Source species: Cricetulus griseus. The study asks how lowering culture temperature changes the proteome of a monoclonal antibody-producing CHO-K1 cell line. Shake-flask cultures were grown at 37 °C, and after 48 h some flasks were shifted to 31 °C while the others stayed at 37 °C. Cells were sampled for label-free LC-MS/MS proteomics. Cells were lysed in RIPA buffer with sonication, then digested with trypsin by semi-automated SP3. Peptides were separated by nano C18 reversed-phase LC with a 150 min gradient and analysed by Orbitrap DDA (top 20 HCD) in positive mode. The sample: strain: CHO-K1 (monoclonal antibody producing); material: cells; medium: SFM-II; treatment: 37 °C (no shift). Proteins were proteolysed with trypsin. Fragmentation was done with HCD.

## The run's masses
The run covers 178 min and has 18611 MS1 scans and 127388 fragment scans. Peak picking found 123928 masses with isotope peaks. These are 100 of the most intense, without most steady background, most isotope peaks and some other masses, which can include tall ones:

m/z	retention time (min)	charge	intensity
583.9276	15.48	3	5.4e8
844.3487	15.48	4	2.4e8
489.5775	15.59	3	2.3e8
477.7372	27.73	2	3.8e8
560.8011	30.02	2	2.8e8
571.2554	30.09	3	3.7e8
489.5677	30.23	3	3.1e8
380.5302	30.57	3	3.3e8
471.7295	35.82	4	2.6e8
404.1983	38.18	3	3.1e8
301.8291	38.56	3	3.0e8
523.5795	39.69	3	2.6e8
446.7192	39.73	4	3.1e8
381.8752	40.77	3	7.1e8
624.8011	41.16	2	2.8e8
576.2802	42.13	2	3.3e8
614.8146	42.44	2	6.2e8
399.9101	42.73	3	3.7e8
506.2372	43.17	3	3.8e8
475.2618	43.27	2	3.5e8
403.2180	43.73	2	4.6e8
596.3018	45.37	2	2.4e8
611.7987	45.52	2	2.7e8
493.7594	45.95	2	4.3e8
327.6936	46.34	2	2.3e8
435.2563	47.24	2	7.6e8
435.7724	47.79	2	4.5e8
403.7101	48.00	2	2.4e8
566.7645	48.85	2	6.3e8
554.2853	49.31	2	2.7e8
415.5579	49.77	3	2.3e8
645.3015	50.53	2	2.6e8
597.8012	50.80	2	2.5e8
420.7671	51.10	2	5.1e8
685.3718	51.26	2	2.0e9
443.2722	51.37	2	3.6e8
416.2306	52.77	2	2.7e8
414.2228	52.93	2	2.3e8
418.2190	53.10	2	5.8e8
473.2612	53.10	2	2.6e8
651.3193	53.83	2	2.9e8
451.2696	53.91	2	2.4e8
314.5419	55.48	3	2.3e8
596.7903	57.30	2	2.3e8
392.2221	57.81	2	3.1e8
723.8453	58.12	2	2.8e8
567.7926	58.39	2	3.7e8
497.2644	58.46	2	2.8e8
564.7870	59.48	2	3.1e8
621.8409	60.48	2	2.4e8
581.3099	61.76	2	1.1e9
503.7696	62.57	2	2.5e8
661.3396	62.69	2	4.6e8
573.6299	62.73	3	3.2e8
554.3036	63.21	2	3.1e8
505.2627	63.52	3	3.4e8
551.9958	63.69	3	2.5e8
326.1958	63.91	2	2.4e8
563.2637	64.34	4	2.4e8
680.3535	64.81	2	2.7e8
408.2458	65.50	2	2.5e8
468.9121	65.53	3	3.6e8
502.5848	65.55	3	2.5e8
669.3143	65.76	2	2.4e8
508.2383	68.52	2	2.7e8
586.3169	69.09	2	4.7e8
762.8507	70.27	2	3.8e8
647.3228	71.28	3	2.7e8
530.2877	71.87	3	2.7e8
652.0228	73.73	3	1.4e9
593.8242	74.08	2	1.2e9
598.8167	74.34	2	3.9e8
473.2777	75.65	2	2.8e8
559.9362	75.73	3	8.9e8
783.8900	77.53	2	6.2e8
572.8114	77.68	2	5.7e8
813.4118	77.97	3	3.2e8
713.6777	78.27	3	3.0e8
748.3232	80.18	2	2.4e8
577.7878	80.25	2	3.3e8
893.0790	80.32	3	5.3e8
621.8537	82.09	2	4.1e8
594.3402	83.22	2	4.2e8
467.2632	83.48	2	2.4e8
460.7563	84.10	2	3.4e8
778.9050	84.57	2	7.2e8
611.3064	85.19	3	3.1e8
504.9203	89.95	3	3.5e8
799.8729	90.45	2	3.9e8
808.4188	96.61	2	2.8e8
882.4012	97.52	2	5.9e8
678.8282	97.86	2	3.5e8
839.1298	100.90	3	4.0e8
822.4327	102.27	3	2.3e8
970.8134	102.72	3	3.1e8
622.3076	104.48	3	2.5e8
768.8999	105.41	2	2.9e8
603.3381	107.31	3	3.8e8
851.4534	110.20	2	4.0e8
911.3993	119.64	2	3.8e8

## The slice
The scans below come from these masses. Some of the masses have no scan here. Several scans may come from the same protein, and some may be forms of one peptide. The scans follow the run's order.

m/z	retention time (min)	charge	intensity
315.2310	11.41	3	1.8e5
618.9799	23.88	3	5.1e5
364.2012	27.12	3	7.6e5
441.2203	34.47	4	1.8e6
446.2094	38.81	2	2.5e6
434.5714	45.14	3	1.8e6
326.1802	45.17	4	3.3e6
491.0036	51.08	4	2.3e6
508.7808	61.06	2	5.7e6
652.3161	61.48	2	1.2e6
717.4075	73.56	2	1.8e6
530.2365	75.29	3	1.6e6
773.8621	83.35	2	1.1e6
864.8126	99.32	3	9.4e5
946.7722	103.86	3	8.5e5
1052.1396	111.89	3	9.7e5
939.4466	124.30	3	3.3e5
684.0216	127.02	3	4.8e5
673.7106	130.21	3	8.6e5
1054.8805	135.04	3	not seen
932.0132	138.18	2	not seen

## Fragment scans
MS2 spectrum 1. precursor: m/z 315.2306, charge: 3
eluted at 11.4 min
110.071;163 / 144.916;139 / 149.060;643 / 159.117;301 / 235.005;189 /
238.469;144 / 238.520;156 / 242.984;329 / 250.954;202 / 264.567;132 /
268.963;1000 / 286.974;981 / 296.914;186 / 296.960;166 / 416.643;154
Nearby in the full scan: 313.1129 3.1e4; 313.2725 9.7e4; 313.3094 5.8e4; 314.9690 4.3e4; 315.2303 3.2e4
Candidate: no confident match

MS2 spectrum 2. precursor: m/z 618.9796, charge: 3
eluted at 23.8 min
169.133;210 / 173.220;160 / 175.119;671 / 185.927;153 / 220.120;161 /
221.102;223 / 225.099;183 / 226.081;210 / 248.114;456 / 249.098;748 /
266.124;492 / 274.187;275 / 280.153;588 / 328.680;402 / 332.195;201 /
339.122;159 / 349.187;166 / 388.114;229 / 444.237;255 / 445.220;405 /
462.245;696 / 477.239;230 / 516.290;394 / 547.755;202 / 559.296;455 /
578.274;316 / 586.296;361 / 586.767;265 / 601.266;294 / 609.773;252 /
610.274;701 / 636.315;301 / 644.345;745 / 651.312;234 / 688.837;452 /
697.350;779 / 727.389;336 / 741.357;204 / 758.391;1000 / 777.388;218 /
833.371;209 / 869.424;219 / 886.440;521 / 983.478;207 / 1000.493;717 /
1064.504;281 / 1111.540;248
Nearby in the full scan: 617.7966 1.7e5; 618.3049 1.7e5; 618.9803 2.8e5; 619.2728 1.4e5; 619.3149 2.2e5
Candidate: QHPVPPAQNQNQNQVR (0.99)
Fragment assignments: 175.119 = y1, 248.114 = b2-18, 249.098 = b2-17, 266.124 = b2, 274.187 = y2, 280.153 = b5(2+), 328.680 = b6(2+), 444.237 = b4-18, 445.220 = b4-17, 462.245 = b4, 516.290 = y4, 559.296 = b5, 636.315 = PPAQNQ internal, 644.345 = y5, 688.837 = y12-17(2+), 697.350 = y12(2+), 727.389 = b7, 741.357 = y6-17, 758.391 = y6, 869.424 = y7-17, 886.440 = y7, 1000.493 = y8

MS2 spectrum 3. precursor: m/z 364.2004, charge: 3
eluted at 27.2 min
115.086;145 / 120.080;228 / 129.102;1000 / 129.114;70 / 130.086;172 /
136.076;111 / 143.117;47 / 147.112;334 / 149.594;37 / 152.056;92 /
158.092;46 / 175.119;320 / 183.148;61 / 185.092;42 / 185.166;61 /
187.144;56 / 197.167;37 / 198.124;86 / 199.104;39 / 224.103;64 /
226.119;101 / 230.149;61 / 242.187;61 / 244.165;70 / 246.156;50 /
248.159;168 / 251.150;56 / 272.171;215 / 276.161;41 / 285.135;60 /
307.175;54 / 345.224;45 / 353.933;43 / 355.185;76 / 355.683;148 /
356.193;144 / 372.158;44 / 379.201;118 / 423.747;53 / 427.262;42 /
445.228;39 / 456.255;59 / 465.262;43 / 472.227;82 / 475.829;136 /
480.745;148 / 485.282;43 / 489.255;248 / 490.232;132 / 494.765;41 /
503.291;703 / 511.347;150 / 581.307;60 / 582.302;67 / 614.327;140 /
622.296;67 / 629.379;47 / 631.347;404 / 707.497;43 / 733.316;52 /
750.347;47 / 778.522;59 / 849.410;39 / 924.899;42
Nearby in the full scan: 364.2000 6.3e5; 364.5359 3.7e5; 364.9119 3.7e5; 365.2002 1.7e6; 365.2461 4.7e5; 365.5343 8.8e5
Candidate: LKVQDQMTK (0.99)
Fragment assignments: 129.102 = y1-18, 130.086 = y1-17, 147.112 = y1, 230.149 = y2-18, 242.187 = b2, 248.159 = y2, 379.201 = y3, 480.745 = y8-17(2+), 489.255 = y8(2+), 490.232 = y4-17, 622.296 = y5, 733.316 = y6-17, 750.347 = y6, 849.410 = y7

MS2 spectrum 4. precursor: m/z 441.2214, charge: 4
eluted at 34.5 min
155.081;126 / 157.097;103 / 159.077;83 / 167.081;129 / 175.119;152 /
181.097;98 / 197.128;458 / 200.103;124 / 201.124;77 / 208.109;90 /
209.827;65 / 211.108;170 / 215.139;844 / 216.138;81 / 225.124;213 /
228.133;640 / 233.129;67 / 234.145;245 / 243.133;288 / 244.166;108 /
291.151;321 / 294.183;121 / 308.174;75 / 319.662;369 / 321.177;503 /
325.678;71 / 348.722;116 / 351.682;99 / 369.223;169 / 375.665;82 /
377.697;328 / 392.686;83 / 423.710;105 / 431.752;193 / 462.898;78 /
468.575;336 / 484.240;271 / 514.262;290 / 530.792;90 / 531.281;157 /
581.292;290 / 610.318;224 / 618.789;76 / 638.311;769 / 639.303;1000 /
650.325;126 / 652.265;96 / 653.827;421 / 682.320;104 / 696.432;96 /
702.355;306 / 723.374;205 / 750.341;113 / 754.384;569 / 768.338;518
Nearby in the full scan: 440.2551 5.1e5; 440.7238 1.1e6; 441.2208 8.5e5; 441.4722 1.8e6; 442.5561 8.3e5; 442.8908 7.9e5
Candidate: VQMPSSAGLHPTGHQSK (0.90)
Fragment assignments: 211.108 = b2-17, 216.138 = y2-18, 228.133 = b2, 234.145 = y2, 308.174 = GLH internal, 351.682 = y14(4+), 377.697 = y7(2+), 468.575 = y14(3+), 531.281 = y10(2+), 610.318 = y12(2+), 653.827 = y13(2+), 702.355 = y14(2+), 754.384 = y7
Probable co-eluting peptide: ELGPYSSK [z=2] - 243.133 = b2, 321.177 = y3, 484.240 = y4, 581.292 = y5, 638.311 = y6

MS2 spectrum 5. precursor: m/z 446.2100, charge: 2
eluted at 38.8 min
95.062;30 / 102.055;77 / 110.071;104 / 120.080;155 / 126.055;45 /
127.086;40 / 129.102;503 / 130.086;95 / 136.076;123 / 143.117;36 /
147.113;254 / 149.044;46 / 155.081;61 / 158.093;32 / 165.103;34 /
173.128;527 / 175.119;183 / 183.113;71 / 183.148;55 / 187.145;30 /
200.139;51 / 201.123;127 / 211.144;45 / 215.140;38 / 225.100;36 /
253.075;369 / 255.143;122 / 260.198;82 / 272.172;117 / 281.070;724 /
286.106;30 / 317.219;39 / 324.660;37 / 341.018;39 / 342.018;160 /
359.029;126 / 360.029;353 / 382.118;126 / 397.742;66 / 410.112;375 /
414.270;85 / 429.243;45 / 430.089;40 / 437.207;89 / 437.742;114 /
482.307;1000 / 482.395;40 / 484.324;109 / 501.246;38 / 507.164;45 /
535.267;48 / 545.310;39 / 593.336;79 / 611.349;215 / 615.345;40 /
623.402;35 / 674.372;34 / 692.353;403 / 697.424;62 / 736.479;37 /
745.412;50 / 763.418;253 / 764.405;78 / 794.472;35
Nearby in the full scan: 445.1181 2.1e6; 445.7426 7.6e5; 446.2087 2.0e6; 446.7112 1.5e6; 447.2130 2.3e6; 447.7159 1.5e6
Candidate: C[+39.9949]HEPLPR (0.70)
Fragment assignments: 102.055 = Imm-E, 110.071 = Imm-H, 158.093 = y1-17, 175.119 = y1, 183.148 = PL-28 internal, 211.144 = PL internal, 253.075 = a2, 255.143 = y2-17, 272.172 = y2, 281.070 = b2, 382.118 = a3, 410.112 = b3, 437.207 = p-18(2+), 482.307 = y4, 507.164 = b4, 593.336 = y5-18, 611.349 = y5

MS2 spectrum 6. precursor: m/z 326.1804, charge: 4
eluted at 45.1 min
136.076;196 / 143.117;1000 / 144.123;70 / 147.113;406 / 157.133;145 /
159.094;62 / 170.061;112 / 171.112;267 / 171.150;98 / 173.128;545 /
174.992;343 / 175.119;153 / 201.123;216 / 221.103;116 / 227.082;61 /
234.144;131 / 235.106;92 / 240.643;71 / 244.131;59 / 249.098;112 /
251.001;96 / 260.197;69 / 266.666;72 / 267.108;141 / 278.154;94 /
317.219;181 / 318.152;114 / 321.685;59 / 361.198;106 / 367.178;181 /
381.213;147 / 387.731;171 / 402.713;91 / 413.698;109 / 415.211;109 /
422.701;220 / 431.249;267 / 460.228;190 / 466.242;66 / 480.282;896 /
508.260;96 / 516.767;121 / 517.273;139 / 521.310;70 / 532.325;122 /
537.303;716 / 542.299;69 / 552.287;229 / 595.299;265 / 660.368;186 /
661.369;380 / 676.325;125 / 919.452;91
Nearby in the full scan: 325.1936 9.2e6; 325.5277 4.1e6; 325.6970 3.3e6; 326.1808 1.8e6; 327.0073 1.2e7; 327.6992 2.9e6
Candidate: VVALDKNFHMK (0.99)
Fragment assignments: 147.113 = y1, 171.150 = a2, 278.154 = y2, 321.685 = p-18(4+), 402.713 = y6(2+), 415.211 = y3, 460.228 = y7(2+), 480.282 = b5-18, 508.260 = y8-17(2+), 516.767 = y8(2+), 517.273 = y8(2+) isotope, 552.287 = y9(2+), 676.325 = y5, 919.452 = y7

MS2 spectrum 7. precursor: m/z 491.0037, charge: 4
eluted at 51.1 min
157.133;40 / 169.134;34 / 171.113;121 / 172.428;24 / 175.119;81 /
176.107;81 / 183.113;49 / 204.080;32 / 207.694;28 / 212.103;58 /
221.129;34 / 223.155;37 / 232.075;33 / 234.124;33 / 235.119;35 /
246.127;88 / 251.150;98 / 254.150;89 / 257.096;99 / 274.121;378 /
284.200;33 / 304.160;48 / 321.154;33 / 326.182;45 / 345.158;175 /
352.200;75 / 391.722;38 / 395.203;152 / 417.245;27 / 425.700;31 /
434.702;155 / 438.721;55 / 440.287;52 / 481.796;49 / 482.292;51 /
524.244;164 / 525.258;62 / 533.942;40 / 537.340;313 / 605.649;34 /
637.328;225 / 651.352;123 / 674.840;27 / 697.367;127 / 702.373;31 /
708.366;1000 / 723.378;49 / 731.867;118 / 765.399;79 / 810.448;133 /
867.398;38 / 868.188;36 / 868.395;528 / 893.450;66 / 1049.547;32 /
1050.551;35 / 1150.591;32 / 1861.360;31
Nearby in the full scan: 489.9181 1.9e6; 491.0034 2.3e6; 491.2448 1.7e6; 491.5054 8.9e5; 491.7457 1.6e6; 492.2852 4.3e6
Candidate: FTLHPNTTGVQNPHIER (0.90)
Fragment assignments: 175.119 = y1, 221.129 = a2, 304.160 = y2, 326.182 = y5(2+), 417.245 = y3, 438.721 = y7-17(2+), 533.942 = y14(3+), 651.352 = y5, 674.840 = y12-17(2+), 731.867 = y13(2+), 765.399 = y6, 893.450 = y7, 1049.547 = y9, 1050.551 = y9 isotope, 1150.591 = y10
Probable co-eluting peptide: IC[+57.0215]ALEGYR [z=2] - 274.121 = b2, 345.158 = b3, 395.203 = y3, 524.244 = y4, 637.328 = y5, 708.366 = y6, 868.395 = y7

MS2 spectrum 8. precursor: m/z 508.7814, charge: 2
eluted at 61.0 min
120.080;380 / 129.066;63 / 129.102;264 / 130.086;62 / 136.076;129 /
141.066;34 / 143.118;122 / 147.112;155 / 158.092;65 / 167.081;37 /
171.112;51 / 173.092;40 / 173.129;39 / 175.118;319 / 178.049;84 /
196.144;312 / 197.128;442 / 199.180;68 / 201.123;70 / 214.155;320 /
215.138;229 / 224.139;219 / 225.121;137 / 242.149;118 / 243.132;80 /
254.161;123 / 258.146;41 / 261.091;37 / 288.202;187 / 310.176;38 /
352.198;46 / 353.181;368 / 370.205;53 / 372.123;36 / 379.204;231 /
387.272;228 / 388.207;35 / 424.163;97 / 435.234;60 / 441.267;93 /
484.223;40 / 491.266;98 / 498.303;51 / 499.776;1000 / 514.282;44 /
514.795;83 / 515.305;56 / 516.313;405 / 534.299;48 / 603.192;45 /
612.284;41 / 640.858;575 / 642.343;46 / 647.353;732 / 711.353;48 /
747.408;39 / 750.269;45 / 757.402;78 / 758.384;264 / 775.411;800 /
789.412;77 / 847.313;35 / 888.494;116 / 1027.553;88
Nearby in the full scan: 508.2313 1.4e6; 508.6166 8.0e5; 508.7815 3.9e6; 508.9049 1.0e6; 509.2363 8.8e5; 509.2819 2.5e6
Candidate: QLQMEVIR (0.99)
Fragment assignments: 158.092 = y1-17, 175.118 = y1, 214.155 = a2, 224.139 = b2-18, 225.121 = b2-17, 242.149 = b2, 261.091 = ME internal, 288.202 = y2, 352.198 = b3-18, 353.181 = b3-17, 370.205 = b3, 379.204 = y6-18(2+), 387.272 = y3, 388.207 = y6(2+), 484.223 = b4-17, 498.303 = y4-18, 499.776 = p-18(2+), 516.313 = y4, 612.284 = b5-18, 647.353 = y5, 711.353 = b6-18, 757.402 = y6-18, 758.384 = y6-17, 775.411 = y6, 888.494 = y7

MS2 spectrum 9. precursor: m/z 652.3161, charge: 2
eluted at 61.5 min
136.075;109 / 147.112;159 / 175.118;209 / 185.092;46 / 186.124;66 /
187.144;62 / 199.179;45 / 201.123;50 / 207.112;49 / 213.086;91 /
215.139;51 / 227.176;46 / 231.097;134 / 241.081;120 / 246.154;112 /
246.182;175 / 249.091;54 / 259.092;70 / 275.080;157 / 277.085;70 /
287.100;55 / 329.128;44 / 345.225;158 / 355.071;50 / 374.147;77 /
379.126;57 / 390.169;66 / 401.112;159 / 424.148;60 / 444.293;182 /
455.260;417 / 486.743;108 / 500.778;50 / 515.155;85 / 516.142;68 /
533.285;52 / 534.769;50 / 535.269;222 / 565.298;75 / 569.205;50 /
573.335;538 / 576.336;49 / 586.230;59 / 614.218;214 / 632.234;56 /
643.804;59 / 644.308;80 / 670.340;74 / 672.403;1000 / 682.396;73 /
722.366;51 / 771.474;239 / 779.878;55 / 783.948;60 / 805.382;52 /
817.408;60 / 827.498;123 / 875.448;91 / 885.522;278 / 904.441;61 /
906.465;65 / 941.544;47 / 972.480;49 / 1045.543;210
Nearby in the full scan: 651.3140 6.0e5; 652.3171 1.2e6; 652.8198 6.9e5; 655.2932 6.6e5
Candidate: EEC[+57.0215]NVVEVVAR (0.99)
Fragment assignments: 175.118 = y1, 231.097 = a2, 241.081 = b2-18, 246.154 = y2, 259.092 = b2, 275.080 = C[+57.0215]N internal, 345.225 = y3, 374.147 = C[+57.0215]NV internal, 401.112 = b3-18, 444.293 = y4, 515.155 = b4-18, 516.142 = b4-17, 573.335 = y5, 614.218 = b5-18, 632.234 = b5, 643.804 = p-17(2+), 644.308 = p-17(2+) isotope, 672.403 = y6, 771.474 = y7, 885.522 = y8, 1045.543 = y9

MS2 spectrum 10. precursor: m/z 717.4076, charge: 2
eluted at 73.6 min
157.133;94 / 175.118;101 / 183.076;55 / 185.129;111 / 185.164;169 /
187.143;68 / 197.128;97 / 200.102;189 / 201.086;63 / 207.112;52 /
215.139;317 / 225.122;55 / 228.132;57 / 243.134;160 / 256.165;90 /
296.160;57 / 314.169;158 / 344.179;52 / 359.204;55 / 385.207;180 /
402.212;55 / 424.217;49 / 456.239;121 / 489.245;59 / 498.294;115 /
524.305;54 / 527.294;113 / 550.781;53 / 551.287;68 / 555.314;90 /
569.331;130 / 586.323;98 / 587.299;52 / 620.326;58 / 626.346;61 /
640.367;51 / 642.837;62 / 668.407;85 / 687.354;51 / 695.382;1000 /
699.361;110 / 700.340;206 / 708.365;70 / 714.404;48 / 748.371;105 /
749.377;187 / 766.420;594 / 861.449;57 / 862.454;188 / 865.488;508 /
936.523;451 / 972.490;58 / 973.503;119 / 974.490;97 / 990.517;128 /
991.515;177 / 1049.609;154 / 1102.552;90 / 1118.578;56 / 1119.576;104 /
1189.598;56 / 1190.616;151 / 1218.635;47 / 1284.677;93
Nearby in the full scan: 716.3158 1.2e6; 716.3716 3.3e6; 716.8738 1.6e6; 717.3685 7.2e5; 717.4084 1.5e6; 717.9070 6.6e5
Candidate: ALAELAVAPAPAPSR (0.99)
Fragment assignments: 157.133 = a2, 175.118 = y1, 183.076 = AE-18 internal, 185.129 = b2, 201.086 = AE internal, 215.139 = EL-28 internal, 225.122 = EL-18 internal, 243.134 = EL internal, 256.165 = b3, 296.160 = LAE-18 internal, 314.169 = LAE internal, 359.204 = y3, 385.207 = b4, 498.294 = b5, 527.294 = y5, 569.331 = b6, 695.382 = y7, 766.420 = y8, 865.488 = y9, 936.523 = y10, 1049.609 = y11

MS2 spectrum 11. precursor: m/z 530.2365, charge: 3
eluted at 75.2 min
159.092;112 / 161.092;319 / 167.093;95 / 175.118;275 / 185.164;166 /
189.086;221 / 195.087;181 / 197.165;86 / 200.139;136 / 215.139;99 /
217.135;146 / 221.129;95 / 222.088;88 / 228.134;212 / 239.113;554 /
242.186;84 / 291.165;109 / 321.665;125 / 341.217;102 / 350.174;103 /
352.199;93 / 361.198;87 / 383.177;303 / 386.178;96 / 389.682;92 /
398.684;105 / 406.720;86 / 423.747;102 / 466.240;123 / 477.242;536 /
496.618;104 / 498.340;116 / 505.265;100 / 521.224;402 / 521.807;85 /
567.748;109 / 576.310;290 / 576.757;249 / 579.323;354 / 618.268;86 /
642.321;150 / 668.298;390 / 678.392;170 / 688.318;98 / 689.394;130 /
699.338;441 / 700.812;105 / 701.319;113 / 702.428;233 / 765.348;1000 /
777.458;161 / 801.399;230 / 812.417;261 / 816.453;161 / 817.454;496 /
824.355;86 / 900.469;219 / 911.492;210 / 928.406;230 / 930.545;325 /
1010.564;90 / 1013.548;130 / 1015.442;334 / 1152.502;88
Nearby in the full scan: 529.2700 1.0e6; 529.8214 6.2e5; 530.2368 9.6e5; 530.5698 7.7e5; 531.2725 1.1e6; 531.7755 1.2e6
Candidate: TSGPGELGLEDDENR (0.80)
Fragment assignments: 161.092 = a2, 175.118 = y1, 189.086 = b2, 642.321 = b7, 699.338 = b8, 700.812 = y13(2+), 701.319 = y13(2+) isotope, 812.417 = b9
Probable co-eluting peptide: KLDGFPLLR [z=2] - 242.186 = b2, 498.340 = y4, 702.428 = y6, 817.454 = y7, 930.545 = y8

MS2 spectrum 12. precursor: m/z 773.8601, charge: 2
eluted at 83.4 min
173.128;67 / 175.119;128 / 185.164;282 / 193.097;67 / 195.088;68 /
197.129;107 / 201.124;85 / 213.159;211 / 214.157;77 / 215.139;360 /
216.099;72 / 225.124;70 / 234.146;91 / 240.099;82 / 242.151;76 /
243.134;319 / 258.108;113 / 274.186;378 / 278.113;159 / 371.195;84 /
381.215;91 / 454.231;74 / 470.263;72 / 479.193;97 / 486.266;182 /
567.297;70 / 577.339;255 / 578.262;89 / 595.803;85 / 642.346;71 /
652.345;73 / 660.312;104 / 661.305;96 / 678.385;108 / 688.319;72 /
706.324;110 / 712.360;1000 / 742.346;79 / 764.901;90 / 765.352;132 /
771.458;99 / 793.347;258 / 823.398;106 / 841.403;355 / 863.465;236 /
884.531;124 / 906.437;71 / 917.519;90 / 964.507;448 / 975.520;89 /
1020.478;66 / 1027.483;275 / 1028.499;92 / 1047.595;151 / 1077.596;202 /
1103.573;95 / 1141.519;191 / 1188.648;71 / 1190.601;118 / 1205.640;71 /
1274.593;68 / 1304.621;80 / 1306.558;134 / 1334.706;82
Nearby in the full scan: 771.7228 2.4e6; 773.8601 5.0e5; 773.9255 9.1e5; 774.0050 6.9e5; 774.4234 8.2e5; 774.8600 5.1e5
Candidate: ELYNWEPEPDVR (0.99)
Fragment assignments: 175.119 = y1, 215.139 = a2, 225.124 = b2-18, 243.134 = b2, 274.186 = y2, 486.266 = y4, 706.324 = b5, 712.360 = y6, 765.352 = p-17(2+), 823.398 = y7-18, 841.403 = y7, 1027.483 = y8, 1141.519 = y9
Probable co-eluting peptide: VLEQLTGQTPVFSK [z=2] - 213.159 = b2, 234.146 = y2, 381.215 = y3, 470.263 = b4, 678.385 = y6, 863.465 = y8, 964.507 = y9, 1077.596 = y10

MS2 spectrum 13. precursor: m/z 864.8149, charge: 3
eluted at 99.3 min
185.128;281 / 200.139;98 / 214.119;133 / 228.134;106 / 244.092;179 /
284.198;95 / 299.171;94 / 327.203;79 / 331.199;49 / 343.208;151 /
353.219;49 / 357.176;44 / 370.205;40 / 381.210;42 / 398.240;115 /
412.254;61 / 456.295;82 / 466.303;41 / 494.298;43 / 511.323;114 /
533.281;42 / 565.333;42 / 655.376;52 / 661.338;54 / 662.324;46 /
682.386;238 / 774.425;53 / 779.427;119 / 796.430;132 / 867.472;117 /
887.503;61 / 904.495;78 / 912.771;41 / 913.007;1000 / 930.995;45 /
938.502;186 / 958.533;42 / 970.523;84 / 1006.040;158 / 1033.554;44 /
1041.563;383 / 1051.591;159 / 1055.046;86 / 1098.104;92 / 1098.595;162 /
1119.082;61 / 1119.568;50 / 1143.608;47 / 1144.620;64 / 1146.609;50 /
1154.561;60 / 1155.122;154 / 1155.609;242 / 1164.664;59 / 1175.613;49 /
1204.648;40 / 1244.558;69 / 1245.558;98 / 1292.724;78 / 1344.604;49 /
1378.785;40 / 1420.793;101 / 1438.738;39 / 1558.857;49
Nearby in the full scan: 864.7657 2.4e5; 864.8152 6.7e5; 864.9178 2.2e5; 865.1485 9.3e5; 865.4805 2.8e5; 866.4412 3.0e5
Candidate: ALVNLAADPGLHQQLLAANPELPAR (0.99)
Fragment assignments: 185.128 = b2, 200.139 = NL-28 internal, 214.119 = VN internal, 228.134 = NL internal, 284.198 = b3, 299.171 = NLA internal, 327.203 = LVN internal, 343.208 = y3, 370.205 = QQL internal, 381.210 = b4-17, 398.240 = b4, 456.295 = y4, 494.298 = b5-17, 511.323 = b5, 533.281 = PGLHQ internal, 565.333 = b6-17, 661.338 = PGLHQQ internal, 682.386 = y6, 779.427 = y14(2+), 796.430 = y7, 867.472 = y8, 904.495 = b10-18, 913.007 = y17(2+), 938.502 = y9, 970.523 = y18(2+), 1006.040 = y19(2+), 1041.563 = y20(2+), 1051.591 = y10, 1098.104 = y21(2+), 1146.609 = y22-17(2+), 1155.122 = y22(2+), 1155.609 = b12-17, 1164.664 = y11, 1204.648 = y23(2+), 1292.724 = y12, 1420.793 = y13
Probable co-eluting peptide: DQLQTFSEEHPVLLTEAPLNPSK [z=3] - 244.092 = b2, 331.199 = y3, 357.176 = b3, 655.376 = y6, 1378.785 = y13

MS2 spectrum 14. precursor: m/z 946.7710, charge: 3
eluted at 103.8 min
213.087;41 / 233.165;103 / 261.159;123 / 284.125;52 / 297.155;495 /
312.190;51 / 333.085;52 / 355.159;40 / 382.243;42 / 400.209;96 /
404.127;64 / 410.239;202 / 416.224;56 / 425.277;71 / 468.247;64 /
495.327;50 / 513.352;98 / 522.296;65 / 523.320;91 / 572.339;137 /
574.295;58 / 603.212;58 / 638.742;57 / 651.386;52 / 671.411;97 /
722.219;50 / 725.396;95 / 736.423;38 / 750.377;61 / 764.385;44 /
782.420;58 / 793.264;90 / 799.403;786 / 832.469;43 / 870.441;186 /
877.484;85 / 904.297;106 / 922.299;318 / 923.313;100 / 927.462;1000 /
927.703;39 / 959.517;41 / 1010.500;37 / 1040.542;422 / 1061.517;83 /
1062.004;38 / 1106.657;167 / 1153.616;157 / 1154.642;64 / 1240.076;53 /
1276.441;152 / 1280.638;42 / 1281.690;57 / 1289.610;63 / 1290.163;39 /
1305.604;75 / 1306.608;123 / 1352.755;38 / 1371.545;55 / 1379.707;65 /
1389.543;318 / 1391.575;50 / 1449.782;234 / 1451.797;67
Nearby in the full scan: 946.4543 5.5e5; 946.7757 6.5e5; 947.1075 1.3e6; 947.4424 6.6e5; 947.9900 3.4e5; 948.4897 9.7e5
Candidate: DC[+57.0215]GASC[+57.0215]AAEPDAALPAQLLGAPQSASGPR (0.99)
Fragment assignments: 213.087 = PD internal, 284.125 = PDA internal, 297.155 = PAQ internal, 333.085 = b3, 355.159 = PDAA internal, 400.209 = y8(2+), 404.127 = b4, 410.239 = LPAQ internal, 416.224 = y4, 468.247 = PDAAL internal, 523.320 = PAQLL internal, 574.295 = y6, 722.219 = b7, 725.396 = y15(2+), 793.264 = b8, 799.403 = y8, 870.441 = y9, 904.297 = b9-18, 922.299 = b9, 927.462 = y10, 1040.542 = y11, 1153.616 = y12, 1276.441 = b13, 1281.690 = y13, 1371.545 = b14-18, 1389.543 = b14, 1449.782 = y15

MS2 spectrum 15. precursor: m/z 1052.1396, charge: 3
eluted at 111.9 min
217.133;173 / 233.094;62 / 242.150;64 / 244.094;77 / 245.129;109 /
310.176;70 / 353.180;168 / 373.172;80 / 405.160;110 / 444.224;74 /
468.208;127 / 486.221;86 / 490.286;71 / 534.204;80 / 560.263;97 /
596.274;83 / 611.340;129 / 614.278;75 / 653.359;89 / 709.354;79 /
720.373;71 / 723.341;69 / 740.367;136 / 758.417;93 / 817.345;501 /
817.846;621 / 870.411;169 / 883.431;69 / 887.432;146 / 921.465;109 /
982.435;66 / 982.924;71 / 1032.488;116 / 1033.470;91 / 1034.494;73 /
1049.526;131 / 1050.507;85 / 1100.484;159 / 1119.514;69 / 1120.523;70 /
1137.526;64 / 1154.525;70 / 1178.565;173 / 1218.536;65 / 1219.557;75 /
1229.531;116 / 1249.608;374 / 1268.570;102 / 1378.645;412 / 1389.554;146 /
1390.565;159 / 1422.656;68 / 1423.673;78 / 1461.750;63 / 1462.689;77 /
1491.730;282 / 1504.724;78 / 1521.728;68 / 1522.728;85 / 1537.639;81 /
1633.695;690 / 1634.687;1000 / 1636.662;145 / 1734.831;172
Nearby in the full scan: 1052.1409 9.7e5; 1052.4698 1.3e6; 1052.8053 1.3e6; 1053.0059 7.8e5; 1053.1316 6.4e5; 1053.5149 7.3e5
Candidate: QQLQGGQFYSLDGVPFC[+57.0215]EGC[+57.0215]YTETLEK (0.90)
Fragment assignments: 353.180 = b3-17, 373.172 = SLDG internal, 405.160 = PFC[+57.0215] internal, 490.286 = y4, 720.373 = y6, 723.341 = b7-17, 740.367 = b7, 817.345 = y13(2+), 817.846 = y13(2+) isotope, 870.411 = b8-17, 883.431 = y7, 887.432 = b8, 1032.488 = b9-18, 1033.470 = b9-17, 1050.507 = b9, 1100.484 = y9, 1119.514 = b10-18, 1120.523 = b10-18 isotope, 1137.526 = b10, 1229.531 = y10, 1389.554 = y11, 1390.565 = y11 isotope, 1422.656 = b13, 1521.728 = b14, 1522.728 = b14 isotope, 1633.695 = y13, 1634.687 = y13 isotope
Probable co-eluting peptide: ELQDQLEAEQYFSTLYK [z=2] - 310.176 = y2, 486.221 = b4, 611.340 = y5, 614.278 = b5, 921.465 = y7, 1049.526 = y8, 1178.565 = y9, 1249.608 = y10, 1378.645 = y11, 1491.730 = y12

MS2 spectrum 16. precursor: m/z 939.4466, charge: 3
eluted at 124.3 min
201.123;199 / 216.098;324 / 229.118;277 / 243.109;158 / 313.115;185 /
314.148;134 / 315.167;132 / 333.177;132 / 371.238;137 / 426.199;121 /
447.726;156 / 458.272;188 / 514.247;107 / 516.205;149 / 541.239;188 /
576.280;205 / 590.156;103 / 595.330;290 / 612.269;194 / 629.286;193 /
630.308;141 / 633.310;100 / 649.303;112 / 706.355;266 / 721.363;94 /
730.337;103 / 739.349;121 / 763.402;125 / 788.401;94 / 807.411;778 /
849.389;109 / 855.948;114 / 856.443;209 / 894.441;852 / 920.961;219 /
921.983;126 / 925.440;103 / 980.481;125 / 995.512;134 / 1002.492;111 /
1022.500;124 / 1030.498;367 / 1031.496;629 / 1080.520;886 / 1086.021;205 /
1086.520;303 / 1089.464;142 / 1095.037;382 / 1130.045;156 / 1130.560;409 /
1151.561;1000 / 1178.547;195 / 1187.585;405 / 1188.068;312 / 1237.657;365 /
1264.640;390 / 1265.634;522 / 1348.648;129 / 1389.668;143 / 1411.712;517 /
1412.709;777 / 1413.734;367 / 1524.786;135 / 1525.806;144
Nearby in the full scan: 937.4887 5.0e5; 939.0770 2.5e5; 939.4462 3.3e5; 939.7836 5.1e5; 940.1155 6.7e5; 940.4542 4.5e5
Candidate: LDSQNAQGYEWIFIAWSPDHSPVR (0.99)
Fragment assignments: 201.123 = a2, 216.098 = SQ internal, 229.118 = b2, 243.109 = QN internal, 314.148 = QNA internal, 371.238 = y3, 426.199 = b4-18, 447.726 = y8(2+), 458.272 = y4, 576.280 = y10(2+), 595.330 = y5, 612.269 = b6-17, 629.286 = b6, 706.355 = y12(2+), 739.349 = b7-18, 807.411 = y7, 855.948 = y14(2+), 856.443 = y14(2+) isotope, 894.441 = y8, 1030.498 = y17(2+), 1080.520 = y9, 1086.021 = y18-17(2+), 1086.520 = y18-17(2+) isotope, 1089.464 = b10-17, 1130.045 = y19(2+), 1151.561 = y10, 1178.547 = y20-17(2+), 1264.640 = y11, 1265.634 = y11 isotope, 1411.712 = y12, 1412.709 = y12 isotope, 1524.786 = y13

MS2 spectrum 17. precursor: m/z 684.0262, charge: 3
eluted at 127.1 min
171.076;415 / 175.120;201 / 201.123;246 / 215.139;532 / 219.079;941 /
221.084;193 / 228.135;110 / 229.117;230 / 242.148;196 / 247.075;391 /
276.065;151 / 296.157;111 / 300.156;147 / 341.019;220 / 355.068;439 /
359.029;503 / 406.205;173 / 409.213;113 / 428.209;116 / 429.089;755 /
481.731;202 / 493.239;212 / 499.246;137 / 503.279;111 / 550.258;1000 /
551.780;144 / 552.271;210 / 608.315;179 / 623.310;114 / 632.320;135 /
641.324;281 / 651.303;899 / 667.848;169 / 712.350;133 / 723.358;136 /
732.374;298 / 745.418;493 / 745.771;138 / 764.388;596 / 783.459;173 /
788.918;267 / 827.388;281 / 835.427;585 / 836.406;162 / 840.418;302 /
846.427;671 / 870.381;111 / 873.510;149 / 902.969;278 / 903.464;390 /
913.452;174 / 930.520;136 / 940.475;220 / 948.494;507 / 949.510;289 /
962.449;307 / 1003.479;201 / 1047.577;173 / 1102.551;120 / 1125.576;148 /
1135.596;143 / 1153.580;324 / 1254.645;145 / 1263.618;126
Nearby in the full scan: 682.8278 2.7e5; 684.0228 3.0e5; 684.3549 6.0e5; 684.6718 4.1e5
Candidate: ADLQAAAAQYVLALTGSSSGR (0.90)
Fragment assignments: 175.120 = y1, 300.156 = b3, 406.205 = y4, 409.213 = y9-18(2+), 428.209 = b4, 493.239 = y5, 499.246 = b5, 550.258 = y6, 552.271 = b6-18, 623.310 = b7-18, 641.324 = b7, 651.303 = y7, 712.350 = b8, 732.374 = y15-17(2+), 764.388 = y8, 835.427 = y9, 840.418 = b9, 948.494 = y10, 1003.479 = b10, 1047.577 = y11, 1102.551 = b11

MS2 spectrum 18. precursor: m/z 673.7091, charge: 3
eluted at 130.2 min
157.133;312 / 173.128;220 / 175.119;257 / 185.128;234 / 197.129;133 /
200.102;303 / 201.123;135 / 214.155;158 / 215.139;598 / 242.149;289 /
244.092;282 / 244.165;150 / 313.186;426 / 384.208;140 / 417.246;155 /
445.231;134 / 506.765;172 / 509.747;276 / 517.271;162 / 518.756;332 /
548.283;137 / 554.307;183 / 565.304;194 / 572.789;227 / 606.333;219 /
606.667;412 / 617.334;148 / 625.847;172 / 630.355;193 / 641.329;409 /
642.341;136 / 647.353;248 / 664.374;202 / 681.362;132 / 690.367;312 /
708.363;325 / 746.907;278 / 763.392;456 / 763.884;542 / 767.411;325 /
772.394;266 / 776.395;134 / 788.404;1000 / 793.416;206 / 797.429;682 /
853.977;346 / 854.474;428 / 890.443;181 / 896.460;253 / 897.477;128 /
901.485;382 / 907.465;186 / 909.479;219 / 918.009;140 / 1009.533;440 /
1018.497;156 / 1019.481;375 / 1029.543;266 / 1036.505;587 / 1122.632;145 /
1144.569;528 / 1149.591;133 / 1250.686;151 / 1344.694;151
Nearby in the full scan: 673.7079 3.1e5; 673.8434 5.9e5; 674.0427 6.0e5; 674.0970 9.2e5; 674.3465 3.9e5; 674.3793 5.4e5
Candidate: LAQLTLEQILEHLDNLR (0.99)
Fragment assignments: 157.133 = a2, 175.119 = y1, 185.128 = b2, 313.186 = b3, 384.208 = y6(2+), 517.271 = y4, 617.334 = y10-17(2+), 625.847 = y10(2+), 630.355 = y5, 681.362 = y11-18(2+), 690.367 = y11(2+), 746.907 = y12(2+), 767.411 = y6, 797.429 = y13(2+), 853.977 = y14(2+), 854.474 = y14(2+) isotope, 896.460 = y7, 909.479 = y15-17(2+), 918.009 = y15(2+), 1009.533 = y8, 1122.632 = y9, 1250.686 = y10
Probable co-eluting peptide: QSVHLVENEIQASIDQIFSHLER [z=4] - 417.246 = y3, 554.307 = y4, 565.304 = b5, 664.374 = b6, 788.404 = y6, 793.416 = b7, 901.485 = y7, 907.465 = b8, 1029.543 = y8, 1036.505 = b9, 1144.569 = y9, 1149.591 = b10, 1344.694 = y11

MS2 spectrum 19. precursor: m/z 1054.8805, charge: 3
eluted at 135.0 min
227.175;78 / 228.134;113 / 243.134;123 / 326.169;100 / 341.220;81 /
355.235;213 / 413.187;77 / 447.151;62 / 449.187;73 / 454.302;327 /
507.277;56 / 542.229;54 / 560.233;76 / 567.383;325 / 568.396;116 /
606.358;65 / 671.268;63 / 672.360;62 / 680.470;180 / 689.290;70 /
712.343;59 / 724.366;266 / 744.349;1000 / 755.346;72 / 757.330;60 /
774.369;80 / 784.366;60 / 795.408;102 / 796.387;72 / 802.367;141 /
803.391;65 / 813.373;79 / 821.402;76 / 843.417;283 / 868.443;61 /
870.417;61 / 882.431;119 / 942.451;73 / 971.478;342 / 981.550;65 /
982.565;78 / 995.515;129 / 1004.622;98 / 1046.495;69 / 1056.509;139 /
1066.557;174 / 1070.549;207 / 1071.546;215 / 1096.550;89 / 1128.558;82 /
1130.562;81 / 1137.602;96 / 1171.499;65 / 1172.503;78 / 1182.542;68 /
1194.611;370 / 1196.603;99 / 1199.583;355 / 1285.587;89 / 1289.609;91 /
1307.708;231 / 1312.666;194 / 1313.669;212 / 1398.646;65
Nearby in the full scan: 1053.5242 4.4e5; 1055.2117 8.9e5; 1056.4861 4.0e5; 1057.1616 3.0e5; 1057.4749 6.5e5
Candidate: LIQVLIGDEPEVGMENLLEVQVPEDVER (0.90)
Fragment assignments: 227.175 = b2, 228.134 = QV internal, 243.134 = LE internal, 326.169 = PEV internal, 341.220 = IQV internal, 355.235 = b3, 454.302 = b4, 567.383 = b5, 680.470 = b6, 744.349 = y6, 843.417 = y7, 971.478 = y8, 981.550 = b9, 1070.549 = y9, 1071.546 = y9 isotope, 1182.542 = y10-17, 1199.583 = y10, 1289.609 = y23-18(2+), 1312.666 = y11, 1313.669 = y11 isotope

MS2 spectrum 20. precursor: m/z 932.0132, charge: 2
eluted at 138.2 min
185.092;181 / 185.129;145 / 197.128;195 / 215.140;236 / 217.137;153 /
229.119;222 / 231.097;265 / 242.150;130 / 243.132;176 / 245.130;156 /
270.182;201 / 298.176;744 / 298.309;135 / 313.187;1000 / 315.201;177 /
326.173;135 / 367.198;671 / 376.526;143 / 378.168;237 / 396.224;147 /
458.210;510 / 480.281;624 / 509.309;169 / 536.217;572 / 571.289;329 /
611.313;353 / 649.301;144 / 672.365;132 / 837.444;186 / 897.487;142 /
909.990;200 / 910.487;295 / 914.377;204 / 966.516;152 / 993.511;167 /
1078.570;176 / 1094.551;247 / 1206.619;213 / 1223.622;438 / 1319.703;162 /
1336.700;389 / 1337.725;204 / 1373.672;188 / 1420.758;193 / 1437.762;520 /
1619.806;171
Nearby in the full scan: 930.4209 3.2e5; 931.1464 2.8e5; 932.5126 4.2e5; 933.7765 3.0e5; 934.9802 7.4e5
Against scan 18, this peptide measures about 156.09 Da lighter. Recurring here: that scan's b2 and b3. Shifted by that mass: that scan's y6 to 611.313 (y5 here).
Candidate: LAQLTLEQILEHLDNL (0.90)
Fragment assignments: 185.129 = b2, 229.119 = y2-17, 313.187 = b3, 509.309 = b5-18, 611.313 = y5, 897.487 = b8, 966.516 = y8, 1206.619 = y10-17, 1223.622 = y10, 1319.703 = y11-17, 1336.700 = y11, 1420.758 = y12-17, 1437.762 = y12

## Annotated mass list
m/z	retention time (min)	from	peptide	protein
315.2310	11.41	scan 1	unassigned	-
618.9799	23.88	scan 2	QHPVPPAQNQNQNQVR	Zyx
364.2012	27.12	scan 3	LKVQDQMTK	Nup54
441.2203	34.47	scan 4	VQMPSSAGLHPTGHQSK	Rrs1
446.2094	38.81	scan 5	C[+39.9949]HEPLPR (uncertain)	Zyx, if the peptide is right
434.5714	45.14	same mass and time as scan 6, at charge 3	VVALDKNFHMK	Zyx
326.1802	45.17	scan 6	VVALDKNFHMK	Zyx
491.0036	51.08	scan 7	FTLHPNTTGVQNPHIER	Map2k4
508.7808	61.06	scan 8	QLQMEVIR	Twf1
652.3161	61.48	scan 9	EEC[+57.0215]NVVEVVAR	Npm3
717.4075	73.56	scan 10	ALAELAVAPAPAPSR	Hgh1
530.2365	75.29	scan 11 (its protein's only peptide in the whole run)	TSGPGELGLEDDENR (uncertain)	Sprn, if the peptide is right (rests on one peptide)
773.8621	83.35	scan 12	ELYNWEPEPDVR	Hgh1
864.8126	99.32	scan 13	ALVNLAADPGLHQQLLAANPELPAR	Hgh1
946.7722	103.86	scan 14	DC[+57.0215]GASC[+57.0215]AAEPDAALPAQLLGAPQSASGPR	P3h3
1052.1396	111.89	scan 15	QQLQGGQFYSLDGVPFC[+57.0215]EGC[+57.0215]YTETLEK	Zyx
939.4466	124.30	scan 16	LDSQNAQGYEWIFIAWSPDHSPVR	Twf1
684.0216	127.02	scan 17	ADLQAAAAQYVLALTGSSSGR	Hgh1
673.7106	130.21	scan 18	LAQLTLEQILEHLDNLR	Ints3
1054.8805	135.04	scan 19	LIQVLIGDEPEVGMENLLEVQVPEDVER	Hgh1
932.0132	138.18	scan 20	LAQLTLEQILEHLDNL	Ints3

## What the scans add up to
- Scans 2, 6 and 15: 3 peptides of Zyxin (Zyx, A0A8C2L6K0). These scans cover residues 321-336, 424-450 and 530-540 of its 579 residues. Scan 5 may belong here too.
- Scans 8 and 16: 2 peptides of Twinfilin-1 (Twf1, A0A3L7IAN7). These scans cover residues 73-96 and 286-293 of its 350 residues.
- Scans 10, 12, 13, 17 and 19: 5 peptides of Protein HGH1 homolog (Hgh1, A0A3L7I2W2). These scans cover residues 40-60, 72-86, 91-115, 324-335 and 341-368 of its 393 residues.
- Scans 18 and 20: 2 peptides of Integrator complex subunit 3 isoform X1 (Ints3, A0A9J7F730). These scans cover residues 916-932 of its 1043 residues.